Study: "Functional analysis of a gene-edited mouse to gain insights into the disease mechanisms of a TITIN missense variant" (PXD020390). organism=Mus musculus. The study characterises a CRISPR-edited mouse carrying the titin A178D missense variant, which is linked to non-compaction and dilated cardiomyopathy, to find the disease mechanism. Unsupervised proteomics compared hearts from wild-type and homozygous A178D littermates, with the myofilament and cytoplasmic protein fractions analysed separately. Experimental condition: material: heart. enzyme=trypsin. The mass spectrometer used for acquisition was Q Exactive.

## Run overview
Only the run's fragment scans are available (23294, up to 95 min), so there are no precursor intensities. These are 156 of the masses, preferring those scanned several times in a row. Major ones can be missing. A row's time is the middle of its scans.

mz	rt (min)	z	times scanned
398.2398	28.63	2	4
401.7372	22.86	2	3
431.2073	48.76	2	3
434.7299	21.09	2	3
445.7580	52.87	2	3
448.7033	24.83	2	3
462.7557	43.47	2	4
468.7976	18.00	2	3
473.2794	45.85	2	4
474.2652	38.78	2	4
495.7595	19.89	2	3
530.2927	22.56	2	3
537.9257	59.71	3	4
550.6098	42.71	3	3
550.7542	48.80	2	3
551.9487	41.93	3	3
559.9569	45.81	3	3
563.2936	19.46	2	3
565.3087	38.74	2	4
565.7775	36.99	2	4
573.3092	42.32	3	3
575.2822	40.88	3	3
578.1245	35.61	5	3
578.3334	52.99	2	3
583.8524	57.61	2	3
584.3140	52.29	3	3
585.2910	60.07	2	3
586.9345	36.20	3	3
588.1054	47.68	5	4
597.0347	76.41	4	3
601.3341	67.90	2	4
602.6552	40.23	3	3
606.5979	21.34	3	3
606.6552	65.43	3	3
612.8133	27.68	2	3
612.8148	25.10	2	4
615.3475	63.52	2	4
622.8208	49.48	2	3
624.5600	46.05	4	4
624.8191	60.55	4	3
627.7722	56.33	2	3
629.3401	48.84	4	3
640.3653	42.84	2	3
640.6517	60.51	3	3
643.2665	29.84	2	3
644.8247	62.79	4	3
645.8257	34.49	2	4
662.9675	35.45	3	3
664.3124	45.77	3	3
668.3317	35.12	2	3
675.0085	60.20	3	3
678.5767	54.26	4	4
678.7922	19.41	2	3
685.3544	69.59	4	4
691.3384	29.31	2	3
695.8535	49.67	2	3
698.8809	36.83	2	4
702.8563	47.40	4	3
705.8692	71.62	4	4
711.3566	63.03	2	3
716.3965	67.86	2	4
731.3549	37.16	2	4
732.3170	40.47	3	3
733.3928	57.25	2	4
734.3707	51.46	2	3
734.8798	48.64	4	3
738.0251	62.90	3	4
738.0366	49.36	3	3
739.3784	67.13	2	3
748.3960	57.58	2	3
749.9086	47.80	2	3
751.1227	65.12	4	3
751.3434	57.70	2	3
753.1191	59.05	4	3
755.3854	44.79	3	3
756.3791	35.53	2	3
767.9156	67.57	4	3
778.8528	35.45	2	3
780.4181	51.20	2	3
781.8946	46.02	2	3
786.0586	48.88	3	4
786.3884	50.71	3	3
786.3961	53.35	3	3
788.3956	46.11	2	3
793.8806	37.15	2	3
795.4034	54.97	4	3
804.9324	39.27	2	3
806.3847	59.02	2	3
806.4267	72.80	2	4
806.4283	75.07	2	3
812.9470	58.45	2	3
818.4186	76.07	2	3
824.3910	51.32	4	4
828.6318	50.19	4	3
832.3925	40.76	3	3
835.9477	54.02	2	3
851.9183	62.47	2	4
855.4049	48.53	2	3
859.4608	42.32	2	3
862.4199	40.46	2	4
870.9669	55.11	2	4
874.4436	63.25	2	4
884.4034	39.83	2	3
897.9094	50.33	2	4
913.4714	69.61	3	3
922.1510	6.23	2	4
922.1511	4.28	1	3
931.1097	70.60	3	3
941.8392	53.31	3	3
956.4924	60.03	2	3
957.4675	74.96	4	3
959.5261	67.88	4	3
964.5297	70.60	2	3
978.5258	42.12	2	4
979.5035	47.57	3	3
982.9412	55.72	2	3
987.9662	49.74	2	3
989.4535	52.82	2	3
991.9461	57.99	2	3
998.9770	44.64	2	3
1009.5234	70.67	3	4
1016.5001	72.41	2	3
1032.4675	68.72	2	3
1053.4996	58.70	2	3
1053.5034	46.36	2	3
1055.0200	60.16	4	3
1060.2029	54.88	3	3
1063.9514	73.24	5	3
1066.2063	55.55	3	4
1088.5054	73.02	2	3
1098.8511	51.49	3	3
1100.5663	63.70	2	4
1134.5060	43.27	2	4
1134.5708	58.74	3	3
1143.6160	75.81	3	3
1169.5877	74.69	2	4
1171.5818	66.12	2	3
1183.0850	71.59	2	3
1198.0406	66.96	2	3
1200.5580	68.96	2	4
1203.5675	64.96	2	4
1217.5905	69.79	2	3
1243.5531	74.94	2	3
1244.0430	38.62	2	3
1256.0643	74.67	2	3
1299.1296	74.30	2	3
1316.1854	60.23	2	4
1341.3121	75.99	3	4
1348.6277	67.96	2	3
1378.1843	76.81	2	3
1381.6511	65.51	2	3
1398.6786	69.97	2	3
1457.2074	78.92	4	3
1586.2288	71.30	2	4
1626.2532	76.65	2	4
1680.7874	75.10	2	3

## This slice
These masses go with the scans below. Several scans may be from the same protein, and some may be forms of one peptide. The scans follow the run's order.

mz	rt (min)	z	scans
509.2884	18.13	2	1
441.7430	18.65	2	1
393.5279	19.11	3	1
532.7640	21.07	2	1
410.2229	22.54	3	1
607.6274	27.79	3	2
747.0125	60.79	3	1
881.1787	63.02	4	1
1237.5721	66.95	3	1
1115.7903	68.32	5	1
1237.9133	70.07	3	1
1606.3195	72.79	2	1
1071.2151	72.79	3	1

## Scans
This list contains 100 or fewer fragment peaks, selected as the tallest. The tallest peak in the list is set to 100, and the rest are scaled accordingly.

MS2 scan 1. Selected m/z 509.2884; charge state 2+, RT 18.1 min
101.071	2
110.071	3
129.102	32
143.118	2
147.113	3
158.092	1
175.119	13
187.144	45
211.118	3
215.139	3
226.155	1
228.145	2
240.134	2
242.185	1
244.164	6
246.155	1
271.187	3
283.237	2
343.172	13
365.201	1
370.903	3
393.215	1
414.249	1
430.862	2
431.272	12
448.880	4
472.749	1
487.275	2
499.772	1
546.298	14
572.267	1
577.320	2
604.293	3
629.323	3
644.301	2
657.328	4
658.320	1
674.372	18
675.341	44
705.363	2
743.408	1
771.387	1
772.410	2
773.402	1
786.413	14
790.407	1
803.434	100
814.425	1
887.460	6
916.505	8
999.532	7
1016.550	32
Peak annotations: 803.434 y6, 187.144 a2, 675.341 y5, 786.413 y6-NH3, 546.298 y4, 175.119 y1, 431.272 y3, 657.328 y5-H2O, 215.139 b2, 101.071 Q immonium, 658.320 y5-NH3, 158.092 y1-NH3, 242.185 internal IK, 393.215 y6-H2O²⁺, 414.249 y3-NH3
Rank 1: TIKEDQKR - 0.99
Source protein: Apoptosis-inducing factor 1, mitochondrial (Aifm1, Q9Z0X1)
Likely co-fragmented peptide: ARDPPPAHR (2+, m/z 508.77): 228.145 b2, 343.172 b3, 577.320 y5, 674.372 y6, 705.363 b7

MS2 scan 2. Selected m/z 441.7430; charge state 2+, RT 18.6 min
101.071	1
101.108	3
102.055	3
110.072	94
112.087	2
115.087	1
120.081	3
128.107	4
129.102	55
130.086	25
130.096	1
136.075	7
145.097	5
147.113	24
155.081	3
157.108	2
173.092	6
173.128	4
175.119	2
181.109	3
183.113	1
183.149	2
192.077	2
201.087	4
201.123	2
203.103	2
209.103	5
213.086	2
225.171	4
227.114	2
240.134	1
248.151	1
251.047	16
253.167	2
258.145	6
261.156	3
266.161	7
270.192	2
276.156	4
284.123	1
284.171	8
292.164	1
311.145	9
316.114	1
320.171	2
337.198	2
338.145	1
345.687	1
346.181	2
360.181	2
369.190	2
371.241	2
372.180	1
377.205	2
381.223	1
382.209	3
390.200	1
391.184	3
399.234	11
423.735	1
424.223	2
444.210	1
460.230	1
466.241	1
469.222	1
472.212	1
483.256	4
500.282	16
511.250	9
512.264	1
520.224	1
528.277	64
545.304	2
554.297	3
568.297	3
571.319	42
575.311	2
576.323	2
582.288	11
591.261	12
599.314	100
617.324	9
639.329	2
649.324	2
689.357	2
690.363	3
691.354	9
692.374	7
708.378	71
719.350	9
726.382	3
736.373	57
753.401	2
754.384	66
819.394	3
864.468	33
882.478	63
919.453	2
Peak annotations: 599.314 b5, 110.072 H immonium, 708.378 a6, 528.277 b4, 882.478 prec, 736.373 b6, 129.102 y1-H2O, 571.319 a5, 130.086 y1-NH3, 147.113 y1, 500.282 a4, 399.234 b3, 582.288 b5-NH3, 719.350 b6-NH3, 511.250 b4-NH3, 284.171 y2, 266.161 y2-H2O, 173.092 internal EA-CO, 209.103 internal AH, 201.087 internal EA, 102.055 E immonium, 101.108 K immonium, 382.209 b3-NH3, 726.382 y6, 181.109 internal AH-CO, 371.241 a3, 337.198 y3-H2O, 112.087 R-NH3 immonium, 253.167 b2-NH3, 270.192 b2, 381.223 b3-H2O, 466.241 y4-H2O, 338.145 internal EAH
Rank 1: RLEEAHK - 0.99
Source protein: Spectrin beta chain, non-erythrocytic 1 (Sptbn1, Q62261)

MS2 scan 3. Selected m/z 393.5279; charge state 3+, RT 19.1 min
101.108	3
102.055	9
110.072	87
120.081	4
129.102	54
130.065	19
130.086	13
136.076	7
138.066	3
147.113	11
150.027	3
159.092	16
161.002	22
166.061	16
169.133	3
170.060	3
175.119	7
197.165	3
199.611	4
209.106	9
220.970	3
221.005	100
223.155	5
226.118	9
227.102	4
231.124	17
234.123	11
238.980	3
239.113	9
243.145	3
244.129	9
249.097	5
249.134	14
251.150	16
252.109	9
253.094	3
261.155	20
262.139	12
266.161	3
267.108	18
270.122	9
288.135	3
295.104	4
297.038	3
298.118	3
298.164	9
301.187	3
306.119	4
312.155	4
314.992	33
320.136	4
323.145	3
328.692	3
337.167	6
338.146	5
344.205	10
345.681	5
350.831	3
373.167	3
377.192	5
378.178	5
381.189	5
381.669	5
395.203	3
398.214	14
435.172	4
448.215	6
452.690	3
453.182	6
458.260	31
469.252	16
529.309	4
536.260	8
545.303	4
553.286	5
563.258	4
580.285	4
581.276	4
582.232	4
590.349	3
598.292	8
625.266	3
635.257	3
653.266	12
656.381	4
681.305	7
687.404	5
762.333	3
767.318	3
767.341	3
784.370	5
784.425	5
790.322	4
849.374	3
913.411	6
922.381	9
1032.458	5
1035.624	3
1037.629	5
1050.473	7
Peak annotations: 110.072 H immonium, 129.102 y1-H2O, 261.155 y2, 159.092 W immonium, 469.252 y4, 249.134 b2-NH3, 398.214 y3, 130.086 y1-NH3, 147.113 y1, 102.055 E immonium, 244.129 y2-NH3, 598.292 y5, 1050.473 y8, 913.411 y7, 377.192 b3-H2O, 381.189 y3-NH3, 553.286 a4, 784.370 y6, 338.146 internal EAH, 1032.458 b8, 378.178 b3-NH3, 581.276 b4, 582.232 internal HEWE, 199.611 y3²⁺, 320.136 internal EAH-H2O, 580.285 y5-H2O, 395.203 b3, 243.145 y2-H2O, 266.161 b2, 767.341 y6-NH3, 323.145 internal AHN, 101.108 a1, 350.831 y8³⁺
Rank 1: KHEWEAHNK - 0.99
Source protein: Spectrin beta chain, non-erythrocytic 1 (Sptbn1, Q62261)

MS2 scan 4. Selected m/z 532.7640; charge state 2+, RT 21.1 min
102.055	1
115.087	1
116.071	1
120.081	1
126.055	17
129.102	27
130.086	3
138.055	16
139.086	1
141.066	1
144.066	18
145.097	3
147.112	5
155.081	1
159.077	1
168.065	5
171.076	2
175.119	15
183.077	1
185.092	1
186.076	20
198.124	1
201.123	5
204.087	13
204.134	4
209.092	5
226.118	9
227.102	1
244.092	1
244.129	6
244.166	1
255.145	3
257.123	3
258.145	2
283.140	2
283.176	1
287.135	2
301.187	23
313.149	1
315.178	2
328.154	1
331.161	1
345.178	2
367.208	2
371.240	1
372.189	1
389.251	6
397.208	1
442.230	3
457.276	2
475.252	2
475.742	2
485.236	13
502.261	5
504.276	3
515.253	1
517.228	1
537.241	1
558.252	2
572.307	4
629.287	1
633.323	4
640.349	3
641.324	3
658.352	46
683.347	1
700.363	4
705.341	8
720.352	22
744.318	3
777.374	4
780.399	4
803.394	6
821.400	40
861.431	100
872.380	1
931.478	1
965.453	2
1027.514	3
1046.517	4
Peak annotations: 821.400 y7, 720.352 y6, 175.119 y1, 226.118 b2-H2O, 803.394 y7-H2O, 244.129 b2, 389.251 y3, 633.323 y5, 504.276 y4, 345.178 b3, 475.252 y8²⁺, 931.478 y8-H2O, 102.055 E immonium, 227.102 b2-NH3, 328.154 b3-NH3, 371.240 y3-H2O
Rank 1: DKTSEDTIR - 0.99
Source protein: Ribosome-recycling factor, mitochondrial (Mrrf, Q9D6S7)

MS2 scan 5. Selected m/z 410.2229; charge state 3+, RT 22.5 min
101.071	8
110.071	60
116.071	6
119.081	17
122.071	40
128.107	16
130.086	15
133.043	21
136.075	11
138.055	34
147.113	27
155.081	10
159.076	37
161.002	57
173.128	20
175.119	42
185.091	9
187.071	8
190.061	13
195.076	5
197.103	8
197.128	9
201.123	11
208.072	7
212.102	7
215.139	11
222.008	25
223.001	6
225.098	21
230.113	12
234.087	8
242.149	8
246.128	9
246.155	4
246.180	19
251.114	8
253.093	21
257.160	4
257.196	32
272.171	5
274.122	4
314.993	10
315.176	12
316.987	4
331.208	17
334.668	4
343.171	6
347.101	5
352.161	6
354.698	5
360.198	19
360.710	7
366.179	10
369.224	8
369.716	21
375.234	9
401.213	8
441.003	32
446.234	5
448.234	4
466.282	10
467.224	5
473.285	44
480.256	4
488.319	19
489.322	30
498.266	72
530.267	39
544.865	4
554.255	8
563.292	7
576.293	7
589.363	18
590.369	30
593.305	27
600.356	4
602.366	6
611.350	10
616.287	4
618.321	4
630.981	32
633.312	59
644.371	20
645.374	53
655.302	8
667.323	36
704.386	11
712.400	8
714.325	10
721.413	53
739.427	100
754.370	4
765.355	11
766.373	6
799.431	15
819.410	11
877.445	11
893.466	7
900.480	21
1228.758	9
Peak annotations: 498.266 y4, 110.071 H immonium, 147.113 y1, 900.480 y8, 173.128 a2, 246.180 y2, 130.086 y1-NH3, 799.431 y7, 201.123 b2, 611.350 y5, 712.400 y6, 101.071 Q immonium, 480.256 y4-H2O
Rank 1: VTQTSTIHDVK - 0.99
Source protein: Trans-2,3-enoyl-CoA reductase-like (Tecrl, Q8BFZ1)
Likely co-fragmented peptide: DAC(+57.02)LNAR (2+, m/z 410.19): 175.119 y1, 187.071 b2, 246.155 y2, 347.101 b3, 360.198 y3, 473.285 y4, 633.312 y5

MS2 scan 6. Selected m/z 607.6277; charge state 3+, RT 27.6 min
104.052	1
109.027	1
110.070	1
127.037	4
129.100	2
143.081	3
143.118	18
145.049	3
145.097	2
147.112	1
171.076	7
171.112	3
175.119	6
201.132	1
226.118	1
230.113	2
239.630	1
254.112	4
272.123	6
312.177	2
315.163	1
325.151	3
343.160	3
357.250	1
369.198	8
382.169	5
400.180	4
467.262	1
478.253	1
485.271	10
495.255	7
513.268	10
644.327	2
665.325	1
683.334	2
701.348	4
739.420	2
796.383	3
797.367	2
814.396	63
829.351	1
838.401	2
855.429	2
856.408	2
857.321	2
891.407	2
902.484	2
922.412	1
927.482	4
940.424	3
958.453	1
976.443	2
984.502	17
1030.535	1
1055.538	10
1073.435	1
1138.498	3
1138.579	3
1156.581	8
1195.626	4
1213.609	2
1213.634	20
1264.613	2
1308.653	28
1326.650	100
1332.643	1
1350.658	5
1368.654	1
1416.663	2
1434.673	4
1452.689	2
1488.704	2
Peak annotations: nothing assigned
Rank 1: no peptide assigned

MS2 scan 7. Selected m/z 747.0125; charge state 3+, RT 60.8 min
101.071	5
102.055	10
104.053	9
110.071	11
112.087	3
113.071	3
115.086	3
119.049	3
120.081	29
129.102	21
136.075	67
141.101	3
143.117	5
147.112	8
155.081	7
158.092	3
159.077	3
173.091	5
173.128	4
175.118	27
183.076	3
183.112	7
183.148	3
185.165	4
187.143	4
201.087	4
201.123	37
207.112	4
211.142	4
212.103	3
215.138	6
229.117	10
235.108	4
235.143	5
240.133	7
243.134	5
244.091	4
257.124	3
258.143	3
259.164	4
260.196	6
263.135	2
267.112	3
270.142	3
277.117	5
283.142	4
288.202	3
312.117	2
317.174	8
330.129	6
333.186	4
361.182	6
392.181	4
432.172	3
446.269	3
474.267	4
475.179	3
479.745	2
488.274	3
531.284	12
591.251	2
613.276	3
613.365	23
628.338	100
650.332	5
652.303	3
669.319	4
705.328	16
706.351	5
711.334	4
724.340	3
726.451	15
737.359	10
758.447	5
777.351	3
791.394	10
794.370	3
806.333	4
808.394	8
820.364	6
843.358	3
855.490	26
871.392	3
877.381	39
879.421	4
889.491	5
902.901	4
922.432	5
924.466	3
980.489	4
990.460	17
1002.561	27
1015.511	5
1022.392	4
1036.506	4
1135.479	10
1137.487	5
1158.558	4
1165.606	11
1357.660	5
Peak annotations: nothing assigned
Rank 1: unidentified

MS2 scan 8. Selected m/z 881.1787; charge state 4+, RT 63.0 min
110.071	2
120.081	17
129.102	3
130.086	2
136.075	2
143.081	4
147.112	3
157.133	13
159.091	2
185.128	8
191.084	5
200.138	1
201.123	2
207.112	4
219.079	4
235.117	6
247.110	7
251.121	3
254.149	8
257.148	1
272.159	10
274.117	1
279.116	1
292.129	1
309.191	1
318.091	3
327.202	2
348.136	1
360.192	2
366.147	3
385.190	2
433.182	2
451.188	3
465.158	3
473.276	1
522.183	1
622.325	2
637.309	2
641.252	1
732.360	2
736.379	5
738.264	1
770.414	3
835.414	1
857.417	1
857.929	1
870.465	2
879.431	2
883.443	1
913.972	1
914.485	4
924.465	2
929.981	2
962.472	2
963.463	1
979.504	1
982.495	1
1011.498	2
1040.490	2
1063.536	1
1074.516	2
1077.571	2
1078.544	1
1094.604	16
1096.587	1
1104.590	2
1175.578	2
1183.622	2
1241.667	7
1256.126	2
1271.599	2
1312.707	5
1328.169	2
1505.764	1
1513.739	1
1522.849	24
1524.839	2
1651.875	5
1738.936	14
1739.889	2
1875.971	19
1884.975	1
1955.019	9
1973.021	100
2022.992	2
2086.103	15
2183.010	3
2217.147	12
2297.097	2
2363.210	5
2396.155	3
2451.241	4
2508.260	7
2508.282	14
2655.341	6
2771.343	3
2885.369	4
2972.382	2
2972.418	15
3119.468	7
Peak annotations: 1973.021 y19, 1522.849 y15, 1875.971 y18, 120.081 F immonium, 1094.604 y11, 2086.103 y20, 2972.418 y28, 2508.282 y24, 1738.936 y17, 157.133 a2, 2217.147 y21, 272.159 b3, 1955.019 y19-H2O, 254.149 b3-H2O, 185.128 b2, 1241.667 y12, 3119.468 y29, 2655.341 y25, 235.117 internal PH, 1312.707 y13, 191.084 internal SM-CO, 1651.875 y16, 219.079 internal SM, 2885.369 y27, 2451.241 y23, 451.188 internal PHSE, 366.147 internal SMF, 318.091 internal SDD, 147.112 y1, 770.414 y8, 129.102 y1-H2O, 465.158 internal FSDD, 251.121 internal MF-CO, 110.071 H immonium, 962.472 y27³⁺, 130.086 y1-NH3, 637.309 b6, 929.981 y18-NH3²⁺, 385.190 b4-H2O, 1040.490 y29³⁺, 1328.169 y25²⁺, 1077.571 y11-NH3, 201.123 internal LS, 279.116 internal MF, 348.136 internal SMF-H2O, 292.129 internal FGS, 274.117 internal FGS-H2O
Rank 1: ALSMFSDDFGSFMLPHSEPLAFPARPGGQGNIK - 0.99
Source protein: Heat shock protein beta-7 (Hspb7, P35385)

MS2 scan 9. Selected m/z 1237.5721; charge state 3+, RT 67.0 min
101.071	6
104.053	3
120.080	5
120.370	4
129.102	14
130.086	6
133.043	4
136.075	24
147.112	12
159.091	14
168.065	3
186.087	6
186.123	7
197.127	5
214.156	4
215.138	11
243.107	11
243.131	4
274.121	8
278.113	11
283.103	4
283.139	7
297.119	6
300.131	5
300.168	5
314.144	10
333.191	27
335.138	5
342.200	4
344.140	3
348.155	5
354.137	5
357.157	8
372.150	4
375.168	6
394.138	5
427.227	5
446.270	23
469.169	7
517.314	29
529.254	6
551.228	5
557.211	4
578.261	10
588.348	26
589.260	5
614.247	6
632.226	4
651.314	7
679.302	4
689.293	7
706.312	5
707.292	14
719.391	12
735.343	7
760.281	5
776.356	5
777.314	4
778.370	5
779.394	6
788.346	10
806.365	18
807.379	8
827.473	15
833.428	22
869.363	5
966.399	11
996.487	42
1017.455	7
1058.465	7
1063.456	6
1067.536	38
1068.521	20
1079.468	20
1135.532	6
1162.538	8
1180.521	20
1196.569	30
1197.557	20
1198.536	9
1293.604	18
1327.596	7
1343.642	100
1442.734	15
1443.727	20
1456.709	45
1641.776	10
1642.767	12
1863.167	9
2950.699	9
Peak annotations: 1343.642 y11, 1456.709 y12, 996.487 y8, 1067.536 y9, 1196.569 y10, 517.314 y4, 333.191 y2, 588.348 y5, 136.075 Y immonium, 446.270 y3, 833.428 y7, 1079.468 b9, 1180.521 b10, 1293.604 b11, 806.365 b7, 129.102 y1-H2O, 159.091 W immonium, 707.292 b6, 719.391 y6, 147.112 y1, 966.399 b8, 215.138 internal LT, 243.107 internal NQ, 278.113 b2, 314.144 internal ANQ, 578.261 b5, 788.346 b7-H2O, 1162.538 b10-H2O, 357.157 internal C(+57.02)LT-H2O, 274.121 internal C(+57.02)L, 186.123 internal GK, 689.293 b6-H2O, 130.086 y1-NH3, 186.087 internal AN, 101.071 Q immonium, 375.168 internal C(+57.02)LT, 120.080 F immonium, 348.155 internal FEA, 300.131 internal NQG, 197.127 internal LT-H2O, 427.227 internal QGQI, 335.138 b3, 778.370 a7, 300.168 internal LW, 679.302 a6, 133.043 C(cam) immonium, 104.053 M immonium
Rank 1: YNGKDEVC(+57.02)LTLYGDGAANQGQIFEAYNMAALWK - 0.90
Source protein: Pyruvate dehydrogenase E1 component subunit alpha, somatic form, mitochondrial (Pdha1, P35486)

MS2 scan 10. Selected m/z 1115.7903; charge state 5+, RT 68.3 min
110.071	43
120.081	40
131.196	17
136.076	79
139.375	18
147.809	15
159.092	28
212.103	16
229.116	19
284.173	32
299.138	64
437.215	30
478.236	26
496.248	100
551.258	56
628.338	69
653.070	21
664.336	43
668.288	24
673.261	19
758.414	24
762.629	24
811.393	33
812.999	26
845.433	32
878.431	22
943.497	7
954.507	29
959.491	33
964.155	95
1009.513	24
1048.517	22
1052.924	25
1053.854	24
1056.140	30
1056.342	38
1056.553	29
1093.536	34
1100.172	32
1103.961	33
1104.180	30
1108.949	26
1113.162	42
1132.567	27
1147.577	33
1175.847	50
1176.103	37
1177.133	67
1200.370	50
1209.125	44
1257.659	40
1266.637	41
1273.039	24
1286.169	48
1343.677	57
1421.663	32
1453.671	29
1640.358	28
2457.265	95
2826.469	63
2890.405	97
Peak annotations: nothing assigned
Rank 1: none found

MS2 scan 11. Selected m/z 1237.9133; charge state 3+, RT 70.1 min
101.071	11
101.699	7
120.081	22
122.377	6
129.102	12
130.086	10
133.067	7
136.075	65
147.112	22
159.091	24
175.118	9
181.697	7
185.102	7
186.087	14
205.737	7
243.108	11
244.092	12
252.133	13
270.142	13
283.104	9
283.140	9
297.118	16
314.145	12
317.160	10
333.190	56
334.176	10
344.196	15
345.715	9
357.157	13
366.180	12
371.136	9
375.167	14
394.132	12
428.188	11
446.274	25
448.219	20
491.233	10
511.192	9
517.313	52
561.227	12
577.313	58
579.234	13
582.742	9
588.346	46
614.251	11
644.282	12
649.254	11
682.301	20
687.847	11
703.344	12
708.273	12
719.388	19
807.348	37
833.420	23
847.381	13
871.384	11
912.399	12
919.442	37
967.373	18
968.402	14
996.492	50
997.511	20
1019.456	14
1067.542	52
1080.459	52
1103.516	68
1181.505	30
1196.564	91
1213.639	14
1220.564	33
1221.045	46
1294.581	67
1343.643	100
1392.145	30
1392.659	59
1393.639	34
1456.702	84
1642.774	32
Against scan 9, the neutral mass is about 1.02 Da heavier. Recurring here: scan 9's y5, y6, y7, y8, y9, y10, y11 and y12.
Peak annotations: 1343.643 y11, 1196.564 y10, 1456.702 y12, 1294.581 b11, 136.075 Y immonium, 333.190 y2, 517.313 y4, 1080.459 b9, 1067.542 y9, 996.492 y8, 588.346 y5, 807.348 b7, 1181.505 b10, 446.274 y3, 159.091 W immonium, 833.420 y7, 120.081 F immonium, 147.112 y1, 719.388 y6, 967.373 b8, 375.167 internal C(+57.02)LT, 186.087 internal AN, 579.234 b5, 357.157 internal C(+57.02)LT-H2O, 561.227 b5-H2O, 244.092 internal DGA, 314.145 internal ANQ, 129.102 y1-H2O, 708.273 b6, 243.108 internal NQ, 101.071 Q immonium, 428.188 internal NQGQ, 334.176 internal LYG, 130.086 y1-NH3, 582.742 b10-NH3²⁺
Rank 1: YN(+0.98)GKDEVC(+57.02)LTLYGDGAANQGQIFEAYNMAALWK - 0.95
Source protein: Pyruvate dehydrogenase E1 component subunit alpha, somatic form, mitochondrial (Pdha1, P35486)

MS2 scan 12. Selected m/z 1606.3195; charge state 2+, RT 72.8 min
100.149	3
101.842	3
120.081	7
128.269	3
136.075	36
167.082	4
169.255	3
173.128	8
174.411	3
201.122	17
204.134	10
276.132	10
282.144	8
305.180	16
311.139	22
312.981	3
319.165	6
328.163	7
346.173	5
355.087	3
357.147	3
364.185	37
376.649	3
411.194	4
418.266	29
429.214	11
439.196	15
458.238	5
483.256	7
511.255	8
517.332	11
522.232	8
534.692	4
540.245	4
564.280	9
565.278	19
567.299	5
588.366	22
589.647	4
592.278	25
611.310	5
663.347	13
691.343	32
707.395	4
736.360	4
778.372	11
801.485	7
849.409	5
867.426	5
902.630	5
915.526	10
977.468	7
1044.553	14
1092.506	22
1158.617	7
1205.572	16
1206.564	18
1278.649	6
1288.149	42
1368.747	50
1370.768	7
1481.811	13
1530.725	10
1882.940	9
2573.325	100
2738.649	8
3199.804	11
Peak annotations: 2573.325 y25, 1368.747 y14, 364.185 b3, 136.075 Y immonium, 691.343 internal PPSFYV, 418.266 y4, 592.278 internal PPSFY, 588.366 y6, 311.139 internal YF, 201.122 b2, 305.180 y3, 439.196 internal YFQ, 1044.553 y11, 1481.811 y15, 429.214 internal PPSF, 517.332 y5, 915.526 y10, 276.132 internal FQ, 204.134 y2, 511.255 b4, 282.144 internal PPS, 173.128 a2, 801.485 y9, 120.081 F immonium, 483.256 a4, 1278.649 y25-NH3²⁺, 346.173 b3-H2O, 736.360 b6
Rank 1: SIYFQPPSFYVSAQDLPNIENGGVAVLTGK - 0.98
Source protein: Apoptosis-inducing factor 1, mitochondrial (Aifm1, Q9Z0X1)

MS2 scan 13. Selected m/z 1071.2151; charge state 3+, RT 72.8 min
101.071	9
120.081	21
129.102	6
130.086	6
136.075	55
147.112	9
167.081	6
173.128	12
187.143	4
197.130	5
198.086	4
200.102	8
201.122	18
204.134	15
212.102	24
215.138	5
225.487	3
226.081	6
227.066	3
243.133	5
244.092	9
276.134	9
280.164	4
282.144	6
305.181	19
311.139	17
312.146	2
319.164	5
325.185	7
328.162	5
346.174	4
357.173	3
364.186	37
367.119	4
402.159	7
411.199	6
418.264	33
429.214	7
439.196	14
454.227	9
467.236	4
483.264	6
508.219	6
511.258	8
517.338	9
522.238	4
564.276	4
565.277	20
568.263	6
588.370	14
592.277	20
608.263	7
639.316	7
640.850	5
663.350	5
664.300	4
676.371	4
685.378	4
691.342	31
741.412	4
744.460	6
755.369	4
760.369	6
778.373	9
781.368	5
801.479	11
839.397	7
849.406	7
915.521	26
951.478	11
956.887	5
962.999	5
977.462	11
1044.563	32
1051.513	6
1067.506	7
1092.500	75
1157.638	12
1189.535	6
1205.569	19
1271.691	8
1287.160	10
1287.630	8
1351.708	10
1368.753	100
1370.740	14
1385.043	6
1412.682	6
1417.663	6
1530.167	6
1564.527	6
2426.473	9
Same neutral mass as scan 12, in a different charge state and at about the same time. Recurring here: that scan's y3, y4, y5, y6, y9, y10, y11 and y14.
Peak annotations: 1368.753 y14, 136.075 Y immonium, 364.186 b3, 418.264 y4, 1044.563 y11, 691.342 internal PPSFYV, 915.521 y10, 212.102 internal PN, 120.081 F immonium, 592.277 internal PPSFY, 305.181 y3, 201.122 b2, 311.139 internal YF, 204.134 y2, 588.370 y6, 439.196 internal YFQ, 1157.638 y12, 173.128 a2, 801.479 y9, 1287.160 y25²⁺, 1351.708 y14-NH3, 244.092 internal QD, 454.227 internal QDLP, 101.071 Q immonium, 147.112 y1, 517.338 y5, 276.134 internal FQ, 200.102 internal AQ, 1271.691 y13, 511.258 b4, 402.159 internal SAQD, 429.214 internal PPSF, 639.316 b5, 325.185 internal LPN, 1067.506 b9, 129.102 y1-H2O, 744.460 y8, 130.086 y1-NH3, 282.144 internal PPS, 215.138 internal LT, 328.162 internal NGGV, 243.133 internal IE, 197.130 internal LT-H2O, 741.412 y15²⁺, 346.174 b3-H2O, 187.143 internal LT-CO, 357.173 internal QDL
Rank 1: SIYFQPPSFYVSAQDLPNIENGGVAVLTGK - 0.99
Source protein: Apoptosis-inducing factor 1, mitochondrial (Aifm1, Q9Z0X1)

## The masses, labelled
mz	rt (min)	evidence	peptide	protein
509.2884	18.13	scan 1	TIKEDQKR	Aifm1
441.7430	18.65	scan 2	RLEEAHK	Sptbn1
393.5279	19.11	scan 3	KHEWEAHNK	Sptbn1
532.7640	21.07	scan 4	DKTSEDTIR	Mrrf
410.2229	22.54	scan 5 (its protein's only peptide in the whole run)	VTQTSTIHDVK	Tecrl (rests on one peptide)
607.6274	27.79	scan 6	unassigned	-
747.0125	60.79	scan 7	unassigned	-
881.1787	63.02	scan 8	ALSMFSDDFGSFMLPHSEPLAFPARPGGQGNIK	Hspb7
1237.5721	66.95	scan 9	YNGKDEVC(+57.02)LTLYGDGAANQGQIFEAYNMAALWK	Pdha1
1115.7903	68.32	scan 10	unassigned	-
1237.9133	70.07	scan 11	YN(+0.98)GKDEVC(+57.02)LTLYGDGAANQGQIFEAYNMAALWK	Pdha1
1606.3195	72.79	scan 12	SIYFQPPSFYVSAQDLPNIENGGVAVLTGK	Aifm1
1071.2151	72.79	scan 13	SIYFQPPSFYVSAQDLPNIENGGVAVLTGK	Aifm1

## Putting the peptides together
- Scans 1, 12 and 13: 2 peptides of Apoptosis-inducing factor 1, mitochondrial (Aifm1, Q9Z0X1). These scans cover residues 86-93 and 201-230 of its 612 residues.
- Scans 2 and 3: 2 peptides of Spectrin beta chain, non-erythrocytic 1 (Sptbn1, Q62261). These scans cover residues 1587-1593 and 2206-2214 of its 2363 residues.